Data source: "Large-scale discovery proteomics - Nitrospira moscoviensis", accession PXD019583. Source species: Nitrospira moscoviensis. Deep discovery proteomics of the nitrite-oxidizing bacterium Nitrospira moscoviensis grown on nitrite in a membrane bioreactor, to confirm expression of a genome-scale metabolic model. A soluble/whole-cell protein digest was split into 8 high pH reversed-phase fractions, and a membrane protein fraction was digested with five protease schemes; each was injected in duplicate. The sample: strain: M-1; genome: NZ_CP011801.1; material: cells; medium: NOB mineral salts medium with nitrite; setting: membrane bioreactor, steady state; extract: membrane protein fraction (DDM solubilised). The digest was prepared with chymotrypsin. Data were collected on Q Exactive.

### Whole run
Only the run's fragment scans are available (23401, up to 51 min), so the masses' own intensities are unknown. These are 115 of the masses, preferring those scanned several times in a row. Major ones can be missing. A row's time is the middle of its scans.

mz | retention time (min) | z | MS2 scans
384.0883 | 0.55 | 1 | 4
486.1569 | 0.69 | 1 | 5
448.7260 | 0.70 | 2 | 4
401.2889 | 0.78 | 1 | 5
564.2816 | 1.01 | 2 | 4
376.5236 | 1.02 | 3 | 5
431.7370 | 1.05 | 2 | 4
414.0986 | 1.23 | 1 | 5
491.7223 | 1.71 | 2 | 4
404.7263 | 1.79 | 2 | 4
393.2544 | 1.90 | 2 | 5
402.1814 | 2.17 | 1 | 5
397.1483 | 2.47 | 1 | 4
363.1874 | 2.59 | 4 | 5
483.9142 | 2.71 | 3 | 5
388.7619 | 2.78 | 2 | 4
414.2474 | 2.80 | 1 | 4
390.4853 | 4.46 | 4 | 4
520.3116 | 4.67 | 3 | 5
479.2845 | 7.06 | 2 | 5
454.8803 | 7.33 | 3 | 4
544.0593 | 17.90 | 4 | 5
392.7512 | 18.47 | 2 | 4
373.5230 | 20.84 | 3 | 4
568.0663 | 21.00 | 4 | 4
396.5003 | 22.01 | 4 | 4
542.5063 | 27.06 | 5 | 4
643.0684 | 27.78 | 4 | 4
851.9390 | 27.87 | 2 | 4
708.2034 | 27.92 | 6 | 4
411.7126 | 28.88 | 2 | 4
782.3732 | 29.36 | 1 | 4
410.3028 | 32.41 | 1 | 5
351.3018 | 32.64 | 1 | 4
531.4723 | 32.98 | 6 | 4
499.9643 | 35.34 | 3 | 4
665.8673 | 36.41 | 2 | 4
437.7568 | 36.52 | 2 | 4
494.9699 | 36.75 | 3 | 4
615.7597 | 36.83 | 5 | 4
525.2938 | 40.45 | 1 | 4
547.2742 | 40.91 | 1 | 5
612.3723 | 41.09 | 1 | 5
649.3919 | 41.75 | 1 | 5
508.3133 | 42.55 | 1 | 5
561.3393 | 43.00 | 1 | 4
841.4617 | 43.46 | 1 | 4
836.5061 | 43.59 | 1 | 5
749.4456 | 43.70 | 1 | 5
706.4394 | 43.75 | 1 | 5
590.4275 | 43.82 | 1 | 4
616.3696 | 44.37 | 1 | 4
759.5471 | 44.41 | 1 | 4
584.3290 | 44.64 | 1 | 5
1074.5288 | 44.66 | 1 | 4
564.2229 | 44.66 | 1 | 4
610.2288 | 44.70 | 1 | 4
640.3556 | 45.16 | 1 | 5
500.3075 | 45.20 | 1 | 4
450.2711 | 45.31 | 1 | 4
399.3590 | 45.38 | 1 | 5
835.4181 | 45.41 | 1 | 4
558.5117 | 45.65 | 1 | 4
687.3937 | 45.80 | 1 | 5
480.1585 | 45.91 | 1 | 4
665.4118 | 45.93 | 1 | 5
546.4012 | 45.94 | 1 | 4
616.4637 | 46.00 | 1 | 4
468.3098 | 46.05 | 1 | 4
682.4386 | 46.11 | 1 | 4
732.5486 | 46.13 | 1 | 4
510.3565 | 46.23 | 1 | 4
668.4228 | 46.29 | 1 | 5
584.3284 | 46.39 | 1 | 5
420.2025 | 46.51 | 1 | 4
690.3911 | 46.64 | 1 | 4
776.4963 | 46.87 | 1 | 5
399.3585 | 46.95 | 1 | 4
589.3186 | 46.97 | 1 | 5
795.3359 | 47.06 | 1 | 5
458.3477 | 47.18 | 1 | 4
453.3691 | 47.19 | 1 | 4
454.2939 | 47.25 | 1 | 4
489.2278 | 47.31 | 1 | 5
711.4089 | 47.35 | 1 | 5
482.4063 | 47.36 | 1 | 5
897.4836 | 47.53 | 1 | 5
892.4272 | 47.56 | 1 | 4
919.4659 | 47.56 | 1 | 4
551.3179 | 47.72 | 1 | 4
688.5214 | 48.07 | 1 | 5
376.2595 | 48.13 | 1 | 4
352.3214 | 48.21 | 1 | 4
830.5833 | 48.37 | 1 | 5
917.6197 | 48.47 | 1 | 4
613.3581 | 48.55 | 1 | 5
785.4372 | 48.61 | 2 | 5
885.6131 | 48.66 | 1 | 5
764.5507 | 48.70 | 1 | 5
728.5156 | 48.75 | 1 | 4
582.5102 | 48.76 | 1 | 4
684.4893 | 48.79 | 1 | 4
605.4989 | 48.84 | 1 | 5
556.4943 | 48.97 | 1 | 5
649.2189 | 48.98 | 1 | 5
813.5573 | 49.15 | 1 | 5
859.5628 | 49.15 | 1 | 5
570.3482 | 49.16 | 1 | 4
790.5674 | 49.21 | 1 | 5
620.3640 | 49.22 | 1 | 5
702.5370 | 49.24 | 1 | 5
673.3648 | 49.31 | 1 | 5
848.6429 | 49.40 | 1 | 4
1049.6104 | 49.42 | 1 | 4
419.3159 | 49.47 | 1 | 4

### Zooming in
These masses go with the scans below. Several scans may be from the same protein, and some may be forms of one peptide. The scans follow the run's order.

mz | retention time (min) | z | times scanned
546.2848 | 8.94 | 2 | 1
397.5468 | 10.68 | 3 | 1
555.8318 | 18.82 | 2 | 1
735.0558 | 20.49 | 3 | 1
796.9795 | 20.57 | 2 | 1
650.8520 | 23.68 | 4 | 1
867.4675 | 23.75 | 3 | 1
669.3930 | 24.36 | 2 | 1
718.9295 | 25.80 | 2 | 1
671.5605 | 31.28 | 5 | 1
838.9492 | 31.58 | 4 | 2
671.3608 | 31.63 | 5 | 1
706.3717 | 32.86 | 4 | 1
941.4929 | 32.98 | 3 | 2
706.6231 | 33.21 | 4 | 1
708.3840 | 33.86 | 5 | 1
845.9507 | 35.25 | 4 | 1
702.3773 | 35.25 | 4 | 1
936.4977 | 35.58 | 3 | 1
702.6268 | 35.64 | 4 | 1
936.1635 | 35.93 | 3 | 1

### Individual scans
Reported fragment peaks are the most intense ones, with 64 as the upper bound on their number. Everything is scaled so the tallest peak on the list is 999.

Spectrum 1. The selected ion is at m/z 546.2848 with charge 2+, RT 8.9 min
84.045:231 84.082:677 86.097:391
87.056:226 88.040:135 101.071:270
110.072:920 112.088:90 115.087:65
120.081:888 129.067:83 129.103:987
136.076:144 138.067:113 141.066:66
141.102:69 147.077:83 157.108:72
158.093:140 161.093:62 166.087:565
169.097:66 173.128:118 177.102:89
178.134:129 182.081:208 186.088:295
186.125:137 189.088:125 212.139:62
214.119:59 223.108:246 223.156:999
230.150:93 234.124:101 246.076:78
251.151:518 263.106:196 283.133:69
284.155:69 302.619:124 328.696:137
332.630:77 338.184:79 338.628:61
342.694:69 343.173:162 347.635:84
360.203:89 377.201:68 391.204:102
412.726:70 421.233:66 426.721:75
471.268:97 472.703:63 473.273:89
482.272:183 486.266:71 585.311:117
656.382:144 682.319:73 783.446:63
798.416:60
Marked peaks:
166.09  y1 +F
223.11  y2 +G
343.17  b3 +RAD
471.27  b4 +K
585.31  b5 +N
342.69  b6^2 +V
798.42  b7 +N
284.16  b5-18^2
391.20  b7-17^2
426.72  b8-17^2
84.08  immonium K-17
87.06  immonium N
88.04  immonium D
112.09  immonium R-17
120.08  immonium F
Putative peptide: RADKNVNAGF (confidence 99%)
Protein: Chaperonin GroEL (groEL, A0A0K2G9S5)

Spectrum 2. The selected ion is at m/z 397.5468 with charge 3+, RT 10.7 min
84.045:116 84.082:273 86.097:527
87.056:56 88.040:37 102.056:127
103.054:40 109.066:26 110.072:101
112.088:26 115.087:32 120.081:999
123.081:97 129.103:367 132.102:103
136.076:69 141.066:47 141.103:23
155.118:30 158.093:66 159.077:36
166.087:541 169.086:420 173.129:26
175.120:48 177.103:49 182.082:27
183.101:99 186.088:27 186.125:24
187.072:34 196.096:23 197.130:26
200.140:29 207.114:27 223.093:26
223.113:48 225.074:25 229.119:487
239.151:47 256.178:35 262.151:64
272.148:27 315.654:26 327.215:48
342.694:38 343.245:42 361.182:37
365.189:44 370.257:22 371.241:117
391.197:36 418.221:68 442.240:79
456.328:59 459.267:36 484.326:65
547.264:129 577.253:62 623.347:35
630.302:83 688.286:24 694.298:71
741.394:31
Marked peaks:
166.09  y1 +F
256.18  b2 +VR
327.22  b3 +A
442.24  b4 +D
342.69  b6^2 +KN
239.15  b2-17
84.08  immonium K-17
87.06  immonium N
88.04  immonium D
112.09  immonium R-17
120.08  immonium F
Putative peptide: VRADKNVNAGF (confidence 95%)
Protein: Chaperonin GroEL (groEL, A0A0K2G9S5)

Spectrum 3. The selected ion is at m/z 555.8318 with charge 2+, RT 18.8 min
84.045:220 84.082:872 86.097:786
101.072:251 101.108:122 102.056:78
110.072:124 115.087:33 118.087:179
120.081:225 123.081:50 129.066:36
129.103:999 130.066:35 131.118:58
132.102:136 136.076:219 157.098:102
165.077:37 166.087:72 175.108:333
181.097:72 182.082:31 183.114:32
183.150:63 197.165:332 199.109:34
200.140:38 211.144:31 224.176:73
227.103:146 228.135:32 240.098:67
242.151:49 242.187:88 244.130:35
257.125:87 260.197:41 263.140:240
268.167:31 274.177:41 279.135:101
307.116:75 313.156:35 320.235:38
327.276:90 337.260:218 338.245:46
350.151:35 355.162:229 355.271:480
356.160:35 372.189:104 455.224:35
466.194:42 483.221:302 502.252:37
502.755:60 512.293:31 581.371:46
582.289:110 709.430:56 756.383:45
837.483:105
Marked peaks:
118.09  y1 +V
175.11  y2 +G
274.18  y3 +V
756.38  y7
242.19  b2 +KL
355.27  b3 +I
581.37  b5 +PE
709.43  b6 +Q
837.48  b7 +Q
157.10  y2-18
224.18  b2-18
337.26  b3-18
338.25  b3-17
101.11  a1
327.28  a3
355.16  int. PEQ
483.22  int. PEQQ
582.29  int. PEQQV
84.05  immonium E-18
84.08  immonium K-17
86.10  immonium L/I
101.07  immonium Q
102.06  immonium E
Putative peptide: KLIPEQQVGV (confidence 99%)
Protein: Chaperonin GroEL (groEL, A0A0K2G9S5)

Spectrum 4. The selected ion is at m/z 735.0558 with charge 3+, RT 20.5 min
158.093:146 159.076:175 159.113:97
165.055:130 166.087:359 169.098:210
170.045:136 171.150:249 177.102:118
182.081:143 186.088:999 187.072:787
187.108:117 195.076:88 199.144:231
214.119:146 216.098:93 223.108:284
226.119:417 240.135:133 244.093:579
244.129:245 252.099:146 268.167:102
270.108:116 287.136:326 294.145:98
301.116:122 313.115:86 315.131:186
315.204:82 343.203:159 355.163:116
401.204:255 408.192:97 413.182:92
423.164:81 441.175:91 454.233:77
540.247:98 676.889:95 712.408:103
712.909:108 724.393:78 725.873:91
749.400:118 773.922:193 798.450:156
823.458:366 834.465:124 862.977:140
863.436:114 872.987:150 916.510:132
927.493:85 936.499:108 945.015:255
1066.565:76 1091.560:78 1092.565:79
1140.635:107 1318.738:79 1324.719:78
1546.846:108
Marked peaks:
166.09  y1 +F
223.11  y2 +G
294.15  y3 +A
408.19  y4 +N
749.40  y7 +KNV
1091.56  y10 +RAD
1318.74  y12 +KV
724.39  y13^2 +E
1546.85  y14 +V
773.92  y14^2
823.46  y15^2 +V
872.99  y16^2 +V
916.51  y17^2 +S
945.02  y18^2 +G
1066.57  y21^2 +GGE
186.09  b3 +AGG
315.13  b4 +E
936.50  y18-17^2
441.18  b6-18
540.25  b7-18
158.09  a3
287.14  a4
226.12  int. GSV-18
244.09  int. GGE
244.13  int. GSV
301.12  int. GGEG
1092.57  y10 13C
Putative peptide: AGGEGSVVVEKVRADKNVNAGF (confidence 99%)
Protein: Chaperonin GroEL (groEL, A0A0K2G9S5)

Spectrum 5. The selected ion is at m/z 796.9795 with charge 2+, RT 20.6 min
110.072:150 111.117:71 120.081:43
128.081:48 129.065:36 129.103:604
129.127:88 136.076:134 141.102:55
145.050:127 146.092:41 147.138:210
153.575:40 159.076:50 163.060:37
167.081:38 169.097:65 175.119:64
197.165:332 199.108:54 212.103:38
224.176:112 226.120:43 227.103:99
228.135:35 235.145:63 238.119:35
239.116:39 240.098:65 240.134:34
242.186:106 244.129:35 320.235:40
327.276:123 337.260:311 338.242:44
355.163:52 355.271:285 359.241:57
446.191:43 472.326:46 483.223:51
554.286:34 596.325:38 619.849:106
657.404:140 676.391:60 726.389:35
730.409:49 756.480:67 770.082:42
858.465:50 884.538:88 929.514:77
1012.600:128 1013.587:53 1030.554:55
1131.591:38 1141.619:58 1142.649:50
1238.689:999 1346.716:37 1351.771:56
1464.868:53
Compared with scan 3, this peptide measures about 482.30 Da heavier. Recurring here: scan 3's b2 and b3. Moved by the same mass: scan 3's y2 to 657.40 (y6 here), y3 to 756.48 (y7 here), y7 to 1238.69 (y11 here).
Marked peaks:
175.12  y1 +R
657.40  y6
756.48  y7 +V
884.54  y8 +Q
1012.60  y9 +Q
1141.62  y10 +E
1238.69  y11 +P
619.85  y11^2
1351.77  y12 +I
676.39  y12^2
1464.87  y13 +L
242.19  b2 +KL
355.27  b3 +I
224.18  b2-18
337.26  b3-18
338.24  b3-17
327.28  a3
199.11  int. PE-28
227.10  int. PE
228.14  int. QV
355.16  int. PEQ
483.22  int. PEQQ
Putative peptide: KLIPEQQVGVNIVR (confidence 99%)
Protein: Chaperonin GroEL (groEL, A0A0K2G9S5)

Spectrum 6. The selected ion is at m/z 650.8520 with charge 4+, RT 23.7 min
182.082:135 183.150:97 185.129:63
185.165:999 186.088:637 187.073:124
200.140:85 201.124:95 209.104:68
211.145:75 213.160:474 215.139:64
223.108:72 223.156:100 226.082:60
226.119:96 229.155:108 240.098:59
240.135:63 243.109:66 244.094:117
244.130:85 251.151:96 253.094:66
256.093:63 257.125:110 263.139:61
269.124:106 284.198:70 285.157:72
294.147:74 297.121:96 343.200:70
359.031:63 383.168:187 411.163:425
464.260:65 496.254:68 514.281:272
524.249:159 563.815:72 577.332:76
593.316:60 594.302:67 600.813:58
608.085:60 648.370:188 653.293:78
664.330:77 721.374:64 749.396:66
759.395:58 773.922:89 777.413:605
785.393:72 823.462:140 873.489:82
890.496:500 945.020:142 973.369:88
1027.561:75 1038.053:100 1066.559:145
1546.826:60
Against scan 4, this peptide measures about 397.23 Da heavier. The peaks in common include scan 4's y2, y3, y7, y14, y14^2, y15^2, y18^2 and y21^2.
Marked peaks:
223.11  y2 +GF
294.15  y3 +A
749.40  y7
1546.83  y14
773.92  y14^2
823.46  y15^2 +V
945.02  y18^2 +GSV
1038.05  y20^2 +GE
1066.56  y21^2 +G
213.16  b2 +IV
284.20  b3 +A
185.17  a2
186.09  int. AGG
226.08  int. GGE-18
226.12  int. GSV-18
243.11  int. NAG
244.09  int. GGE
244.13  int. GSV
257.13  int. ANA
285.16  int. VAN
343.20  int. GSVV
Putative peptide: IVANAGGEGSVVVEKVRADKNVNAGF (confidence 90%)
Protein: Chaperonin GroEL (groEL, A0A0K2G9S5)

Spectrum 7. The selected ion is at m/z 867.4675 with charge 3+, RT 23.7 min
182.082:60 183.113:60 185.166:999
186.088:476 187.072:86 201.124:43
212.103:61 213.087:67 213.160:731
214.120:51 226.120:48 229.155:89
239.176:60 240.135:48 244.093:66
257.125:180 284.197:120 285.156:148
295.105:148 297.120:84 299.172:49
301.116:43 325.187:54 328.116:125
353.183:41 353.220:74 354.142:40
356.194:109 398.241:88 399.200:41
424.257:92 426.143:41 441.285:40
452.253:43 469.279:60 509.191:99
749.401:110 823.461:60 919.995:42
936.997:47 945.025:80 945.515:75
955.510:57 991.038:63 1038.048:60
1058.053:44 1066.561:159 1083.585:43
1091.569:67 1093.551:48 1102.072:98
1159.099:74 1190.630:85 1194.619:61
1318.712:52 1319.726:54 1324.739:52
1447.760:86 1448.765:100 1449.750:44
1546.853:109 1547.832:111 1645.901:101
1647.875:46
The same neutral mass as scan 6, at another charge and at about the same time. Recurring here: scan 6's b2, b3, y7, y14, y15^2, y18^2, y20^2 and y21^2.
Marked peaks:
749.40  y7
1091.57  y10 +RAD
1190.63  y11 +V
1318.71  y12 +K
1447.76  y13 +E
1546.85  y14 +V
1645.90  y15 +V
823.46  y15^2
945.03  y18^2 +GSV
1038.05  y20^2 +GE
1066.56  y21^2 +G
1102.07  y22^2 +A
1159.10  y23^2 +N
1194.62  y24^2 +A
213.16  b2 +IV
284.20  b3 +A
398.24  b4 +N
469.28  b5 +A
1058.05  y21-17^2
1093.55  y22-17^2
452.25  b5-17
185.17  a2
441.29  a5
186.09  int. AN
187.07  int. GE
214.12  int. NV
244.09  int. GGE
257.13  int. ANA
285.16  int. VAN
301.12  int. GGEG
356.19  int. VANA
399.20  int. NVNA
1319.73  y12 13C
1448.77  y13 13C
Putative peptide: IVANAGGEGSVVVEKVRADKNVNAGF (confidence 99%)
Protein: Chaperonin GroEL (groEL, A0A0K2G9S5)

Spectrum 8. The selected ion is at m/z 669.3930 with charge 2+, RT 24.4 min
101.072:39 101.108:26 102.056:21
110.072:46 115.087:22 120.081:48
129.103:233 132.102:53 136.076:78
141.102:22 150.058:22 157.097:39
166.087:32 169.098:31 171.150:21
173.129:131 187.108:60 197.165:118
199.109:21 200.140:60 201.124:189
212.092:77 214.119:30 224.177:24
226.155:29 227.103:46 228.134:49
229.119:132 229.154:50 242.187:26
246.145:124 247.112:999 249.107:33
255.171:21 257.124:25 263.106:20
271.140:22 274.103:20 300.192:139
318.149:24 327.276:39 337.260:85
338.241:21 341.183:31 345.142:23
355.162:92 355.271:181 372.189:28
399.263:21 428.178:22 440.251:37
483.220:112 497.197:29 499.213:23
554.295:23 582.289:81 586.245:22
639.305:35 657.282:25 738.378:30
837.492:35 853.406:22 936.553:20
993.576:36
Relative to scan 3, the neutral mass is about 227.12 Da heavier. The peaks in common include scan 3's b2, b3 and b7. Shifted by that mass: that scan's b6 to 936.55 (b8 here).
Marked peaks:
132.10  y1 +I
246.15  y2 +N
242.19  b2 +KL
355.27  b3 +I
837.49  b7
936.55  b8 +V
993.58  b9 +G
228.13  y2-18
229.12  y2-17
224.18  b2-18
337.26  b3-18
338.24  b3-17
101.11  a1
327.28  a3
101.07  immonium Q
102.06  immonium E
Putative peptide: KLIPEQQVGVNI (confidence 99%)
Protein: Chaperonin GroEL (groEL, A0A0K2G9S5)

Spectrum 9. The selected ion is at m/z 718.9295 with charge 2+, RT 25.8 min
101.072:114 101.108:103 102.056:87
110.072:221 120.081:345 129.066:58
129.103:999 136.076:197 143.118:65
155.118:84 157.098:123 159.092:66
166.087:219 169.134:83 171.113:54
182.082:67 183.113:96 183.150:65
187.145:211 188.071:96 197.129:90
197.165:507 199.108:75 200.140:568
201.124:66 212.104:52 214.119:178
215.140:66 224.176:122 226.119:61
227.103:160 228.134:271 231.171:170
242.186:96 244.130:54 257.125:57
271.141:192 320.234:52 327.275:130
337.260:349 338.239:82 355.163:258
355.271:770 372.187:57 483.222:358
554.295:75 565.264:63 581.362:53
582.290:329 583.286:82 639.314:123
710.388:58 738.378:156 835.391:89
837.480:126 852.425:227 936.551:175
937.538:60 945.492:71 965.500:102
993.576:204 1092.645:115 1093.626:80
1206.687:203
Relative to scan 8, the neutral mass is about 99.07 Da heavier. Recurring here: scan 8's b2, b3, b7, b8 and b9. Moved by the same mass: scan 8's y1 to 231.17 (y2 here).
Marked peaks:
231.17  y2 +IV
242.19  b2 +KL
355.27  b3 +I
581.36  b5 +PE
837.48  b7 +QQ
936.55  b8 +V
993.58  b9 +G
1092.65  b10 +V
1206.69  b11 +N
224.18  b2-18
337.26  b3-18
338.24  b3-17
101.11  a1
327.28  a3
271.14  int. GVN
355.16  int. PEQ
483.22  int. PEQQ
582.29  int. PEQQV
639.31  int. PEQQVG
101.07  immonium Q
102.06  immonium E
Putative peptide: KLIPEQQVGVNIV (confidence 99%)
Protein: Chaperonin GroEL (groEL, A0A0K2G9S5)

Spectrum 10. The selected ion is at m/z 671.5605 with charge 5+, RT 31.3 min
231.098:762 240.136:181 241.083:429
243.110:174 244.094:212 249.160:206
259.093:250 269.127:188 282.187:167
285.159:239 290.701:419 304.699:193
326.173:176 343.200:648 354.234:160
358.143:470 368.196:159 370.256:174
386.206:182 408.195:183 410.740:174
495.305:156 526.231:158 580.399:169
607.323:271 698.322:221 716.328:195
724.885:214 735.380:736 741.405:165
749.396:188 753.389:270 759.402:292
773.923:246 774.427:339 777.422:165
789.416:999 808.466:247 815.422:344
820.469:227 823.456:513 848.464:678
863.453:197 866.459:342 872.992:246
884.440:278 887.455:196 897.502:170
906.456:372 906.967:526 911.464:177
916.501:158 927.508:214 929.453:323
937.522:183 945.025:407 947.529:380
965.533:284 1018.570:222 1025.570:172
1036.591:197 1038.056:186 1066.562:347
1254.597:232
Marked peaks:
408.20  y4
749.40  y7 +KNV
773.92  y14^2
823.46  y15^2 +V
872.99  y16^2 +V
916.50  y17^2 +S
945.03  y18^2 +G
1038.06  y20^2 +GE
1066.56  y21^2 +G
259.09  b2 +EE
753.39  b6
866.46  b7 +I
965.53  b8 +V
1036.59  b9 +A
241.08  b2-18
607.32  b5-18
735.38  b6-18
368.20  b6-18^2
848.46  b7-18
947.53  b8-18
1018.57  b9-18
231.10  a2
243.11  int. NAG
244.09  int. GGE
285.16  int. VAN
343.20  int. GSVV
495.31  int. PIRQ
774.43  y14^2 13C
Putative peptide: EEPIRQIVANAGGEGSVVVEKVRADKNVNAGF isolated at M+1 (confidence 90%)
Protein: Chaperonin GroEL (groEL, A0A0K2G9S5)

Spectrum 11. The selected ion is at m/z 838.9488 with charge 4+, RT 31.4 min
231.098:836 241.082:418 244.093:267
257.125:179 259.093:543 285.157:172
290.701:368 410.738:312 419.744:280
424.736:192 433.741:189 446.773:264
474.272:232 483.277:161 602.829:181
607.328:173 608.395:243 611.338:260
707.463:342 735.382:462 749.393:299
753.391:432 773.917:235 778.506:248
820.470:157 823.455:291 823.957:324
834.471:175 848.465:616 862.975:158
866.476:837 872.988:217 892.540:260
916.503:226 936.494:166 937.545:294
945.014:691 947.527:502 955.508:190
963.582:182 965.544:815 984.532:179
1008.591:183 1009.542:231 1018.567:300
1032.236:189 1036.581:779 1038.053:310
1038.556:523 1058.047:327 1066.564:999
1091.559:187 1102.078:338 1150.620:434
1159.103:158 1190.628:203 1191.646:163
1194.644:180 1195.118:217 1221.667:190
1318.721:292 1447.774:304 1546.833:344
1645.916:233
Relative to scan 7, the neutral mass is about 752.39 Da heavier. Recurring here: that scan's y14, y15, y15^2, y18^2, y20^2, y21^2, y22^2 and y23^2. Shifted by that mass: that scan's b2 to 965.54 (b8 here), b3 to 1036.58 (b9 here), b4 to 1150.62 (b10 here), b5 to 1221.67 (b11 here).
Marked peaks:
749.39  y7
1091.56  y10 +RAD
1190.63  y11 +V
1318.72  y12 +K
1447.77  y13 +E
1546.83  y14 +V
773.92  y14^2
1645.92  y15 +V
823.46  y15^2
872.99  y16^2 +V
916.50  y17^2 +S
945.01  y18^2 +G
1009.54  y19^2 +E
1038.05  y20^2 +G
1066.56  y21^2 +G
1102.08  y22^2 +A
1159.10  y23^2 +N
1032.24  y30^3
259.09  b2 +EE
753.39  b6
866.48  b7 +I
433.74  b7^2
965.54  b8 +V
483.28  b8^2
1036.58  b9 +A
1150.62  b10 +N
1221.67  b11 +A
611.34  b11^2
936.49  y18-17^2
1058.05  y21-17^2
241.08  b2-18
607.33  b5-18
735.38  b6-18
848.47  b7-18
424.74  b7-18^2
947.53  b8-18
474.27  b8-18^2
1018.57  b9-18
602.83  b11-17^2
231.10  a2
937.55  a8
1008.59  a9
244.09  int. GGE
257.13  int. ANA
285.16  int. VAN
707.46  int. PIRQIV
823.96  y15^2 13C
1038.56  y20^2 13C
Putative peptide: EEPIRQIVANAGGEGSVVVEKVRADKNVNAGF (confidence 99%)
Protein: Chaperonin GroEL (groEL, A0A0K2G9S5)

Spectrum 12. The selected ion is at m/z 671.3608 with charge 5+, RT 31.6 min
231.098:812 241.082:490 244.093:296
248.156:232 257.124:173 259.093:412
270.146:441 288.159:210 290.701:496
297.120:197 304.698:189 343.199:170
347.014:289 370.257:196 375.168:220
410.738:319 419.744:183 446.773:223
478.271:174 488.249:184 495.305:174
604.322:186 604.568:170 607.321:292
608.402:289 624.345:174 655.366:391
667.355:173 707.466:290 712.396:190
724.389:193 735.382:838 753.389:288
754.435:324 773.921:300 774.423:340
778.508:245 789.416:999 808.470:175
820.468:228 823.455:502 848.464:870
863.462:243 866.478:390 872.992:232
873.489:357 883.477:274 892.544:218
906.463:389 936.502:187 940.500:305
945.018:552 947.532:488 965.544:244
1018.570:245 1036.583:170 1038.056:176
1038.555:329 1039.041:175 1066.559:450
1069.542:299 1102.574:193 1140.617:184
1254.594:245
Same neutral mass as scan 11, in a different charge state and at about the same time. The peaks in common include scan 11's b8, b9, y14^2, y15^2, y16^2, y18^2, y20^2 and y21^2.
Marked peaks:
724.39  y13^2
773.92  y14^2 +V
823.46  y15^2 +V
872.99  y16^2 +V
945.02  y18^2 +GS
1038.06  y20^2 +GE
1066.56  y21^2 +G
259.09  b2 +EE
753.39  b6
866.48  b7 +I
965.54  b8 +V
1036.58  b9 +A
936.50  y18-17^2
241.08  b2-18
607.32  b5-18
735.38  b6-18
848.46  b7-18
947.53  b8-18
1018.57  b9-18
231.10  a2
244.09  int. GGE
257.12  int. ANA
343.20  int. GSVV
495.31  int. PIRQ
774.42  y14^2 13C
873.49  y16^2 13C
1038.56  y20^2 13C
Putative peptide: EEPIRQIVANAGGEGSVVVEKVRADKNVNAGF (confidence 90%)
Protein: Chaperonin GroEL (groEL, A0A0K2G9S5)

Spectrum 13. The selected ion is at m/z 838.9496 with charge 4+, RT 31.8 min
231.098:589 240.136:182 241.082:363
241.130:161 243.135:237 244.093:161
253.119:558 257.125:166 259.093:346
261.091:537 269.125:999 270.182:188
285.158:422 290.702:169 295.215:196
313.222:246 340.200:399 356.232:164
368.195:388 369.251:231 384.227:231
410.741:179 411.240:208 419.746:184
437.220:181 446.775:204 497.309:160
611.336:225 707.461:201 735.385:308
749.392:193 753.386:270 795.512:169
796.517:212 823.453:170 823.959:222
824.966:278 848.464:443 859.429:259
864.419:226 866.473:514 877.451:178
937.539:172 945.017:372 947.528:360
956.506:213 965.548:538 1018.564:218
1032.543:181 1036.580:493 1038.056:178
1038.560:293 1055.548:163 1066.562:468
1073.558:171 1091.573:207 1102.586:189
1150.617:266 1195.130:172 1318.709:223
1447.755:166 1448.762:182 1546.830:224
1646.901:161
The same neutral mass as scan 12, in a different charge state and at about the same time. Recurring here: that scan's b6, b7, b8, b9, y15^2, y18^2, y20^2 and y21^2.
Marked peaks:
749.39  y7
864.42  y8 +D
1091.57  y10 +RA
1318.71  y12 +KV
1447.76  y13 +E
1546.83  y14 +V
823.45  y15^2 +V
945.02  y18^2 +GSV
1038.06  y20^2 +GE
1066.56  y21^2 +G
259.09  b2 +EE
753.39  b6
866.47  b7 +I
965.55  b8 +V
1036.58  b9 +A
1150.62  b10 +N
611.34  b11^2 +A
1073.56  y10-18
241.08  b2-18
735.39  b6-18
368.20  b6-18^2
848.46  b7-18
947.53  b8-18
1018.56  b9-18
231.10  a2
244.09  int. GGE
257.13  int. ANA
285.16  int. VAN
707.46  int. PIRQIV
823.96  y15^2 13C
1038.56  y20^2 13C
1448.76  y13 13C
Putative peptide: EEPIRQIVANAGGEGSVVVEKVRADKNVNAGF (confidence 99%)
Protein: Chaperonin GroEL (groEL, A0A0K2G9S5)

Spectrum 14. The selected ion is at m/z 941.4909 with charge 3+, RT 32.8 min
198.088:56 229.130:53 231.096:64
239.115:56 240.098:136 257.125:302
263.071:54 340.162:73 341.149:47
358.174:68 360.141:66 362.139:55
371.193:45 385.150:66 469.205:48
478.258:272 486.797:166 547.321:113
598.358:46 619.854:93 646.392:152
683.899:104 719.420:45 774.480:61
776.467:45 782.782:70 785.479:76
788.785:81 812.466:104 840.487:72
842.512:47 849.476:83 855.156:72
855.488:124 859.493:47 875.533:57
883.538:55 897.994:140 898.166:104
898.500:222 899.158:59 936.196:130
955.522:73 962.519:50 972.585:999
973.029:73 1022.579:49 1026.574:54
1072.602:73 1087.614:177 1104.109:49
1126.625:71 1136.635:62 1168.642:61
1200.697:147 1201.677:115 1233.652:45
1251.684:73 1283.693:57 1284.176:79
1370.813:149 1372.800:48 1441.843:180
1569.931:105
Marked peaks:
547.32  y5
646.39  y6 +V
774.48  y7 +K
875.53  y8 +T
972.59  y9 +P
486.80  y9^2
1087.61  y10 +D
1200.70  y11 +I
1370.81  y13 +GI
1441.84  y14 +A
1569.93  y15 +K
785.48  y15^2
1022.58  y19^2
1104.11  y20^2 +Y
1168.64  y21^2 +E
1283.69  y23^2 +TE
257.13  b3 +NAA
358.17  b4 +T
776.47  y15-18^2
1136.64  y21-64^2
1251.68  y23-64^2
239.12  b3-18
240.10  b3-17
340.16  b4-18
341.15  b4-17
469.21  b5-18
229.13  a3
231.10  int. TE
263.07  int. DM[Oxidation]
360.14  int. TEE
362.14  int. VDM[Oxidation]
Putative peptide: NAATEEYVDM[Oxidation]IKAGIIDPTKVSRTAL (confidence 99%)
Protein: Chaperonin GroEL (groEL, A0A0K2G9S5)

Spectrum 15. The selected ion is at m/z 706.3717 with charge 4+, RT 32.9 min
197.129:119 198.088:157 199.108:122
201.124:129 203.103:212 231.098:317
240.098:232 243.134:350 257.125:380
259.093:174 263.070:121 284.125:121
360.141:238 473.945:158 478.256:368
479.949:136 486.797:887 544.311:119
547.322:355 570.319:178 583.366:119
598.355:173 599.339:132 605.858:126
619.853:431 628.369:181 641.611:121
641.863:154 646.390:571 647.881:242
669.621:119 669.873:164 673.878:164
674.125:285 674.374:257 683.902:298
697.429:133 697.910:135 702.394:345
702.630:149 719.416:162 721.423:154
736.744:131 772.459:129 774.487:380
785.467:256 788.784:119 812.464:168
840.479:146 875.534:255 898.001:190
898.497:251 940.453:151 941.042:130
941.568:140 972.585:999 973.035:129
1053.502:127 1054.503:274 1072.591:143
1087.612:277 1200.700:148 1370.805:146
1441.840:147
Same neutral mass as scan 14, at another charge and at about the same time. Shared peaks include that scan's y8, y9, y9^2, y10, y11, y13, y14 and y15^2.
Marked peaks:
547.32  y5
646.39  y6 +V
774.49  y7 +K
875.53  y8 +T
972.59  y9 +P
486.80  y9^2
1087.61  y10 +D
544.31  y10^2
1200.70  y11 +I
1370.81  y13 +GI
1441.84  y14 +A
721.42  y14^2
785.47  y15^2 +K
257.13  b3 +NAA
240.10  b3-17
360.14  int. TEE
Putative peptide: NAATEEYVDM[Oxidation]IKAGIIDPTKVSRTAL (confidence 90%)
Protein: Chaperonin GroEL (groEL, A0A0K2G9S5)

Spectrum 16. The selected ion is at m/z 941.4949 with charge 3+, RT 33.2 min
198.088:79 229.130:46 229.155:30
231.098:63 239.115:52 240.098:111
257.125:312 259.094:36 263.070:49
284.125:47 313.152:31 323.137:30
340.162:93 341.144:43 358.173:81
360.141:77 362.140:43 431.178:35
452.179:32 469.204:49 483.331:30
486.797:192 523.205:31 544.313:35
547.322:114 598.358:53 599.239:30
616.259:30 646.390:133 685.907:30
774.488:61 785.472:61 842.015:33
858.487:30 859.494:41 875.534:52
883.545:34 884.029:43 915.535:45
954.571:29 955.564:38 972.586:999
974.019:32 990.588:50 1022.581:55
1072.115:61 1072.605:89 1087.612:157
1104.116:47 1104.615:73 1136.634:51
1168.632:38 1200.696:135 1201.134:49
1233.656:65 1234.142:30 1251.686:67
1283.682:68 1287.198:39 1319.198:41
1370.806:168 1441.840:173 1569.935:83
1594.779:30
Same neutral mass as scan 15, in a different charge state and at about the same time. The peaks in common include that scan's y9, y9^2, y10, y10^2, y11, y13, y14 and y15^2.
Marked peaks:
547.32  y5
646.39  y6 +V
774.49  y7 +K
875.53  y8 +T
972.59  y9 +P
486.80  y9^2
1087.61  y10 +D
544.31  y10^2
1200.70  y11 +I
1370.81  y13 +GI
685.91  y13^2
1441.84  y14 +A
1569.94  y15 +K
785.47  y15^2
842.02  y16^2 +I
915.54  y17^2 +M[Oxidation]
1022.58  y19^2 +VD
1104.12  y20^2 +Y
1168.63  y21^2 +E
1283.68  y23^2 +TE
1319.20  y24^2 +A
257.13  b3 +NAA
358.17  b4 +T
616.26  b6 +EE
954.57  y9-18
955.56  y9-17
990.59  y19-64^2
1072.12  y20-64^2
1136.63  y21-64^2
1251.69  y23-64^2
1287.20  y24-64^2
239.12  b3-18
240.10  b3-17
340.16  b4-18
341.14  b4-17
469.20  b5-18
599.24  b6-17
229.13  a3
231.10  int. TE
259.09  int. EE
263.07  int. DM[Oxidation]
360.14  int. TEE
362.14  int. VDM[Oxidation]
431.18  int. ATEE
523.21  int. TEEY
1104.62  y20^2 13C
Putative peptide: NAATEEYVDM[Oxidation]IKAGIIDPTKVSRTAL (confidence 99%)
Protein: Chaperonin GroEL (groEL, A0A0K2G9S5)

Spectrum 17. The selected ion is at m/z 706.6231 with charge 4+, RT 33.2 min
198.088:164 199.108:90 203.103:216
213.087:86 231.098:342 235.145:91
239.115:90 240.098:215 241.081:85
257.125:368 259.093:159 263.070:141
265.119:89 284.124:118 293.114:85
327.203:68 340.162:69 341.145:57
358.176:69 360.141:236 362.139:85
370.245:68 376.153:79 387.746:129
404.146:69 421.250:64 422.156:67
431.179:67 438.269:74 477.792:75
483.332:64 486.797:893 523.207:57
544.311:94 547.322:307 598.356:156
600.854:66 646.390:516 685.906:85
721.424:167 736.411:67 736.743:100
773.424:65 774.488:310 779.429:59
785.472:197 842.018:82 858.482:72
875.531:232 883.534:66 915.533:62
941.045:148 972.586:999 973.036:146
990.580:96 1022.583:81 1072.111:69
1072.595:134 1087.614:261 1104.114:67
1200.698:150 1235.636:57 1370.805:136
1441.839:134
Marked peaks:
547.32  y5
646.39  y6 +V
774.49  y7 +K
387.75  y7^2
875.53  y8 +T
438.27  y8^2
972.59  y9 +P
486.80  y9^2
1087.61  y10 +D
544.31  y10^2
1200.70  y11 +I
600.85  y11^2
1370.81  y13 +GI
685.91  y13^2
1441.84  y14 +A
721.42  y14^2
785.47  y15^2 +K
842.02  y16^2 +I
915.53  y17^2 +M[Oxidation]
1022.58  y19^2 +VD
1104.11  y20^2 +Y
736.41  y20^3
779.43  y21^3 +E
257.13  b3 +NAA
358.18  b4 +T
477.79  y9-18^2
883.53  y17-64^2
990.58  y19-64^2
1072.11  y20-64^2
239.12  b3-18
240.10  b3-17
340.16  b4-18
341.15  b4-17
199.11  int. PT
203.10  int. TE-28
213.09  int. DP
231.10  int. TE
241.08  int. EE-18
259.09  int. EE
263.07  int. DM[Oxidation]
265.12  int. EY-28
293.11  int. EY
327.20  int. PTK
360.14  int. TEE
362.14  int. VDM[Oxidation]
370.25  int. IKAG
376.15  int. DM[Oxidation]I
404.15  int. EEY-18
422.16  int. EEY
431.18  int. ATEE
523.21  int. TEEY
736.74  y20^3 13C
Putative peptide: NAATEEYVDM[Oxidation]IKAGIIDPTKVSRTAL isolated at M+1 (confidence 99%)
Protein: Chaperonin GroEL (groEL, A0A0K2G9S5)

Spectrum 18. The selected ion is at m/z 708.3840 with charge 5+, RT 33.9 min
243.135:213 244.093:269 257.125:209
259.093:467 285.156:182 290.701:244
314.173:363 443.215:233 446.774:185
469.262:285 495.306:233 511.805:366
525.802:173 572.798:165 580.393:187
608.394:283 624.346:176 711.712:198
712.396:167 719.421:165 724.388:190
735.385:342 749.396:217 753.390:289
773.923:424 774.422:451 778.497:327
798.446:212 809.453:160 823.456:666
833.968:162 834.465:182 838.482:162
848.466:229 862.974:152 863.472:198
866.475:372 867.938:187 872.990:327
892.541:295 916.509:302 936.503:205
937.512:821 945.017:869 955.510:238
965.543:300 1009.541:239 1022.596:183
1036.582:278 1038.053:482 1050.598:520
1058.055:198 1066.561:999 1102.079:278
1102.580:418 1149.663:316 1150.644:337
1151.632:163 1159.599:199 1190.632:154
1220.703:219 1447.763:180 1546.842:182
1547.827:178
Relative to scan 13, the neutral mass is about 185.11 Da heavier. The peaks in common include scan 13's b2, b6, b7, b8 and b9.
Marked peaks:
1102.08  y21^2
259.09  b2 +EE
753.39  b6
866.48  b7 +I
965.54  b8 +V
1036.58  b9 +A
735.39  b6-18
848.47  b7-18
838.48  a7
1102.58  y21^2 13C
Putative peptide: EEPIRQIVANAGGEGSVVVEKVRADKNVNAGFNA (confidence 60%); else other (confidence 40%)
Protein: Chaperonin GroEL (groEL, A0A0K2G9S5), if the peptide is right

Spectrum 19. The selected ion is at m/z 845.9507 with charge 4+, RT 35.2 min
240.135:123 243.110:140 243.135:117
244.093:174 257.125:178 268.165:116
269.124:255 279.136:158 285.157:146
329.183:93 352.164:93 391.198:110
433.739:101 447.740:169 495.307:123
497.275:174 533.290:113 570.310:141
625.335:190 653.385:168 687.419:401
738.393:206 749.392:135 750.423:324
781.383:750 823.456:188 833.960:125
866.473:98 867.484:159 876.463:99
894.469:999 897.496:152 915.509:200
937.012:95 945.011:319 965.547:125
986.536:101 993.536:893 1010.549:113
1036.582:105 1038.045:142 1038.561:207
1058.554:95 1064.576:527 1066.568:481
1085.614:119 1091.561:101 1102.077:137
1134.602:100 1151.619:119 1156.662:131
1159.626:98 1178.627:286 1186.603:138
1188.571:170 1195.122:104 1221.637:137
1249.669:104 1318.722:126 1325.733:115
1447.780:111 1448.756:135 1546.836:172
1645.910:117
Marked peaks:
749.39  y7
1091.56  y10 +RAD
1318.72  y12 +KV
1447.78  y13 +E
1546.84  y14 +V
1645.91  y15 +V
823.46  y15^2
945.01  y18^2 +GSV
1038.05  y20^2 +GE
1066.57  y21^2 +G
1102.08  y22^2 +A
781.38  b6
391.20  b6^2
894.47  b7 +I
447.74  b7^2
993.54  b8 +V
497.28  b8^2
1064.58  b9 +A
1178.63  b10 +N
1249.67  b11 +A
625.34  b11^2
876.46  b7-18
866.47  a7
965.55  a8
1036.58  a9
243.11  int. NAG
244.09  int. GGE
257.13  int. ANA
285.16  int. VAN
495.31  int. PIRQ
Putative peptide: [Formyl]-EEPIRQIVANAGGEGSVVVEKVRADKNVNAGF (confidence 35%); else other (confidence 65%)
Protein: Chaperonin GroEL (groEL, A0A0K2G9S5), if the peptide is right

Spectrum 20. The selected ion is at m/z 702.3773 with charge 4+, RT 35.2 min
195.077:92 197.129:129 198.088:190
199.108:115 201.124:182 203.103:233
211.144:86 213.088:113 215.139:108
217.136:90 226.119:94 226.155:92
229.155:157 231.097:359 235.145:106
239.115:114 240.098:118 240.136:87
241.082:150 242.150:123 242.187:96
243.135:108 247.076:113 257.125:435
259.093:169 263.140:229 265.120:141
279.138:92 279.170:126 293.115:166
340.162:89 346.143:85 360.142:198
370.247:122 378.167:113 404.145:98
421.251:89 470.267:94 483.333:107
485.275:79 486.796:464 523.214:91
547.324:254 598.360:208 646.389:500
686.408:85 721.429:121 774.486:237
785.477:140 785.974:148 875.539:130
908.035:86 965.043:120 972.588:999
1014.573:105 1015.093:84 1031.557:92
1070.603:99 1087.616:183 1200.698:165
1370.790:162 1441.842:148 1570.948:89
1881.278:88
Compared with scan 14, the neutral mass is about 15.97 Da lighter. Recurring here: scan 14's y8, y9, y9^2, y10, y11, y13, y14 and y15^2. Moved by the same mass, divided by the ion's charge: that scan's y19^2 to 1014.57.
Marked peaks:
547.32  y5
646.39  y6 +V
774.49  y7 +K
875.54  y8 +T
972.59  y9 +P
486.80  y9^2
1087.62  y10 +D
1200.70  y11 +I
1370.79  y13 +GI
1441.84  y14 +A
721.43  y14^2
785.48  y15^2 +K
965.04  y18^2 +DMI
1014.57  y19^2 +V
257.13  b3 +NAA
1070.60  y10-17
239.12  b3-18
240.10  b3-17
340.16  b4-18
199.11  int. PT
203.10  int. TE-28
213.09  int. DP
231.10  int. TE
235.15  int. YV-28
241.08  int. EE-18
242.15  int. AGI
242.19  int. IK
247.08  int. DM
259.09  int. EE
263.14  int. YV
265.12  int. EY-28
293.12  int. EY
346.14  int. VDM
360.14  int. TEE
370.25  int. IKAG
378.17  int. YVD
785.97  y15^2 13C
Putative peptide: NAATEEYVDMIKAGIIDPTKVSRTAL (confidence 99%)
Protein: Chaperonin GroEL (groEL, A0A0K2G9S5)

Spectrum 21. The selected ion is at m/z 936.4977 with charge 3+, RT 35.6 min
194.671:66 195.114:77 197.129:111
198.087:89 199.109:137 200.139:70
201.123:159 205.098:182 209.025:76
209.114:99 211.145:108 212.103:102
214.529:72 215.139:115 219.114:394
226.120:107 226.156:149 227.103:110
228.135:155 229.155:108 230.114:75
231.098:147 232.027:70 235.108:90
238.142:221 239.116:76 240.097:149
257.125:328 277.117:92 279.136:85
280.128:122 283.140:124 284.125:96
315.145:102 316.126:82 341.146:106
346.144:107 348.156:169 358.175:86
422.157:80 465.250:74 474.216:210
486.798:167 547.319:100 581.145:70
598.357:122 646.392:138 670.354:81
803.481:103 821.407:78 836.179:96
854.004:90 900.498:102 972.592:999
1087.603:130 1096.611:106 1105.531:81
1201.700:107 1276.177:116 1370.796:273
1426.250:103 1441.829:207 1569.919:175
Marked peaks:
547.32  y5
646.39  y6 +V
972.59  y9 +PTK
486.80  y9^2
1087.60  y10 +D
1370.80  y13 +GII
1441.83  y14 +A
1569.92  y15 +K
257.13  b3 +NAA
358.18  b4 +T
239.12  b3-18
240.10  b3-17
341.15  b4-17
346.14  int. VDM
422.16  int. EEY
Putative peptide: NAATEEYVDMIKAGIIDPTKVSRTAL isolated at M+1 (confidence 90%)
Protein: Chaperonin GroEL (groEL, A0A0K2G9S5)

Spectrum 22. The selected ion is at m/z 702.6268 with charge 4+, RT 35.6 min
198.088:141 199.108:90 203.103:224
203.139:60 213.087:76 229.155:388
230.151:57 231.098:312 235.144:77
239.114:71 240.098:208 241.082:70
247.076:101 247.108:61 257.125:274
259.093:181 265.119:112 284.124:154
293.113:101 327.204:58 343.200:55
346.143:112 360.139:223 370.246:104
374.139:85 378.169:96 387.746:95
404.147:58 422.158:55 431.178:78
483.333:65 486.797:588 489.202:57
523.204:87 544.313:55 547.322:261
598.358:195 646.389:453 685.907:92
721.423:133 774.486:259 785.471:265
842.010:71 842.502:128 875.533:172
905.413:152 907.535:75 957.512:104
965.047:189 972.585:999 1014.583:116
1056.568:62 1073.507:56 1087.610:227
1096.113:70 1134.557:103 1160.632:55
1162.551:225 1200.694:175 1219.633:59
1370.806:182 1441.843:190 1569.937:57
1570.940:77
Marked peaks:
203.14  y2 +AL
547.32  y5 +SRT
646.39  y6 +V
774.49  y7 +K
387.75  y7^2
875.53  y8 +T
972.59  y9 +P
486.80  y9^2
1087.61  y10 +D
544.31  y10^2
1200.69  y11 +I
1370.81  y13 +GI
685.91  y13^2
1441.84  y14 +A
721.42  y14^2
1569.94  y15 +K
785.47  y15^2
842.01  y16^2 +I
907.54  y17^2 +M
965.05  y18^2 +D
1014.58  y19^2 +V
1096.11  y20^2 +Y
1160.63  y21^2 +E
257.13  b3 +NAA
239.11  b3-18
240.10  b3-17
199.11  int. PT
203.10  int. TE-28
213.09  int. DP
230.15  int. TK
231.10  int. TE
241.08  int. EE-18
247.08  int. DM
259.09  int. EE
265.12  int. EY-28
293.11  int. EY
327.20  int. PTK
346.14  int. VDM
360.14  int. TEE
370.25  int. IKAG
378.17  int. YVD
404.15  int. EEY-18
422.16  int. EEY
431.18  int. ATEE
523.20  int. TEEY
1570.94  y15 13C
Putative peptide: NAATEEYVDMIKAGIIDPTKVSRTAL isolated at M+1 (confidence 99%)
Protein: Chaperonin GroEL (groEL, A0A0K2G9S5)

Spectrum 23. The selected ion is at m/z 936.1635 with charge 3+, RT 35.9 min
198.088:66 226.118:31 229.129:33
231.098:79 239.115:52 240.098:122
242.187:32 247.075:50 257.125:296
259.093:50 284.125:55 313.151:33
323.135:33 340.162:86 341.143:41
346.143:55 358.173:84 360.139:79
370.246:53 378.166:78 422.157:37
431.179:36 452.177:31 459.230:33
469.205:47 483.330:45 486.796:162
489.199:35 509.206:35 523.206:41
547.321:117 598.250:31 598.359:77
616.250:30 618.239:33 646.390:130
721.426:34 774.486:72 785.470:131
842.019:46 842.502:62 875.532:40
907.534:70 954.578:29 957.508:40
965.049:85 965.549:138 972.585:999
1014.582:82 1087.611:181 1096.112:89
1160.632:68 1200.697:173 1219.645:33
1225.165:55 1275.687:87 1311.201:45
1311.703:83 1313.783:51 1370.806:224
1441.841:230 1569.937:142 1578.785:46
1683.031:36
Same neutral mass as scan 20, in a different charge state. Recurring here: that scan's y10, y11, y13, y14, y14^2, y15^2, y18^2 and y19^2.
Marked peaks:
547.32  y5
646.39  y6 +V
774.49  y7 +K
875.53  y8 +T
972.59  y9 +P
486.80  y9^2
1087.61  y10 +D
1200.70  y11 +I
1313.78  y12 +I
1370.81  y13 +G
1441.84  y14 +A
721.43  y14^2
1569.94  y15 +K
785.47  y15^2
1683.03  y16 +I
842.02  y16^2
907.53  y17^2 +M
965.05  y18^2 +D
1014.58  y19^2 +V
1096.11  y20^2 +Y
1160.63  y21^2 +E
1225.17  y22^2 +E
1275.69  y23^2 +T
1311.20  y24^2 +A
257.13  b3 +NAA
358.17  b4 +T
954.58  y9-18
239.12  b3-18
240.10  b3-17
340.16  b4-18
341.14  b4-17
469.21  b5-18
598.25  b6-18
229.13  a3
231.10  int. TE
242.19  int. IK
247.08  int. DM
259.09  int. EE
346.14  int. VDM
360.14  int. TEE
370.25  int. IKAG
378.17  int. YVD
422.16  int. EEY
431.18  int. ATEE
459.23  int. VDMI
509.21  int. YVDM
523.21  int. TEEY
965.55  y18^2 13C
1311.70  y24^2 13C
Putative peptide: NAATEEYVDMIKAGIIDPTKVSRTAL (confidence 99%)
Protein: Chaperonin GroEL (groEL, A0A0K2G9S5)

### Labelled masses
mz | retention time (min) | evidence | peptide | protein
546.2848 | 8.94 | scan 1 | RADKNVNAGF | groEL
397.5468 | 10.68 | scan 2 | VRADKNVNAGF | groEL
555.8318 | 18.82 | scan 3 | KLIPEQQVGV | groEL
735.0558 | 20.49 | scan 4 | AGGEGSVVVEKVRADKNVNAGF | groEL
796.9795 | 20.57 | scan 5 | KLIPEQQVGVNIVR | groEL
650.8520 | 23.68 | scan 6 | IVANAGGEGSVVVEKVRADKNVNAGF | groEL
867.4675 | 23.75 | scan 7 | IVANAGGEGSVVVEKVRADKNVNAGF | groEL
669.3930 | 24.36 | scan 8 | KLIPEQQVGVNI | groEL
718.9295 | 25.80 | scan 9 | KLIPEQQVGVNIV | groEL
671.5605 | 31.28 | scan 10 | EEPIRQIVANAGGEGSVVVEKVRADKNVNAGF isolated at M+1 | groEL
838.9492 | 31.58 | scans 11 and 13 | EEPIRQIVANAGGEGSVVVEKVRADKNVNAGF | groEL
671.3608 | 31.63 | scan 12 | EEPIRQIVANAGGEGSVVVEKVRADKNVNAGF | groEL
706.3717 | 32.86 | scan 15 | NAATEEYVDM[Oxidation]IKAGIIDPTKVSRTAL | groEL
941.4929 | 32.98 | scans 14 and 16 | NAATEEYVDM[Oxidation]IKAGIIDPTKVSRTAL | groEL
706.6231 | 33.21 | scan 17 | NAATEEYVDM[Oxidation]IKAGIIDPTKVSRTAL isolated at M+1 | groEL
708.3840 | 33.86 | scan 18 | EEPIRQIVANAGGEGSVVVEKVRADKNVNAGFNA (uncertain) | groEL, if the peptide is right
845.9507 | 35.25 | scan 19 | [Formyl]-EEPIRQIVANAGGEGSVVVEKVRADKNVNAGF (only a guess) | groEL, if the peptide is right
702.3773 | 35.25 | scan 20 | NAATEEYVDMIKAGIIDPTKVSRTAL | groEL
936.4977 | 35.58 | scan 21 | NAATEEYVDMIKAGIIDPTKVSRTAL isolated at M+1 | groEL
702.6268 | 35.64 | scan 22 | NAATEEYVDMIKAGIIDPTKVSRTAL isolated at M+1 | groEL
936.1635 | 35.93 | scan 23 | NAATEEYVDMIKAGIIDPTKVSRTAL | groEL

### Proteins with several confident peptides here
- Scans 1, 2, 3, 4, 5, 6, 7, 8, 9, 10, 11, 12, 13, 14, 15, 16, 17, 20, 21, 22 and 23: 10 peptides of Chaperonin GroEL (groEL, A0A0K2G9S5). These scans cover residues 429-442 and 446-503 of its 545 residues. Scans 18 and 19 may belong here too.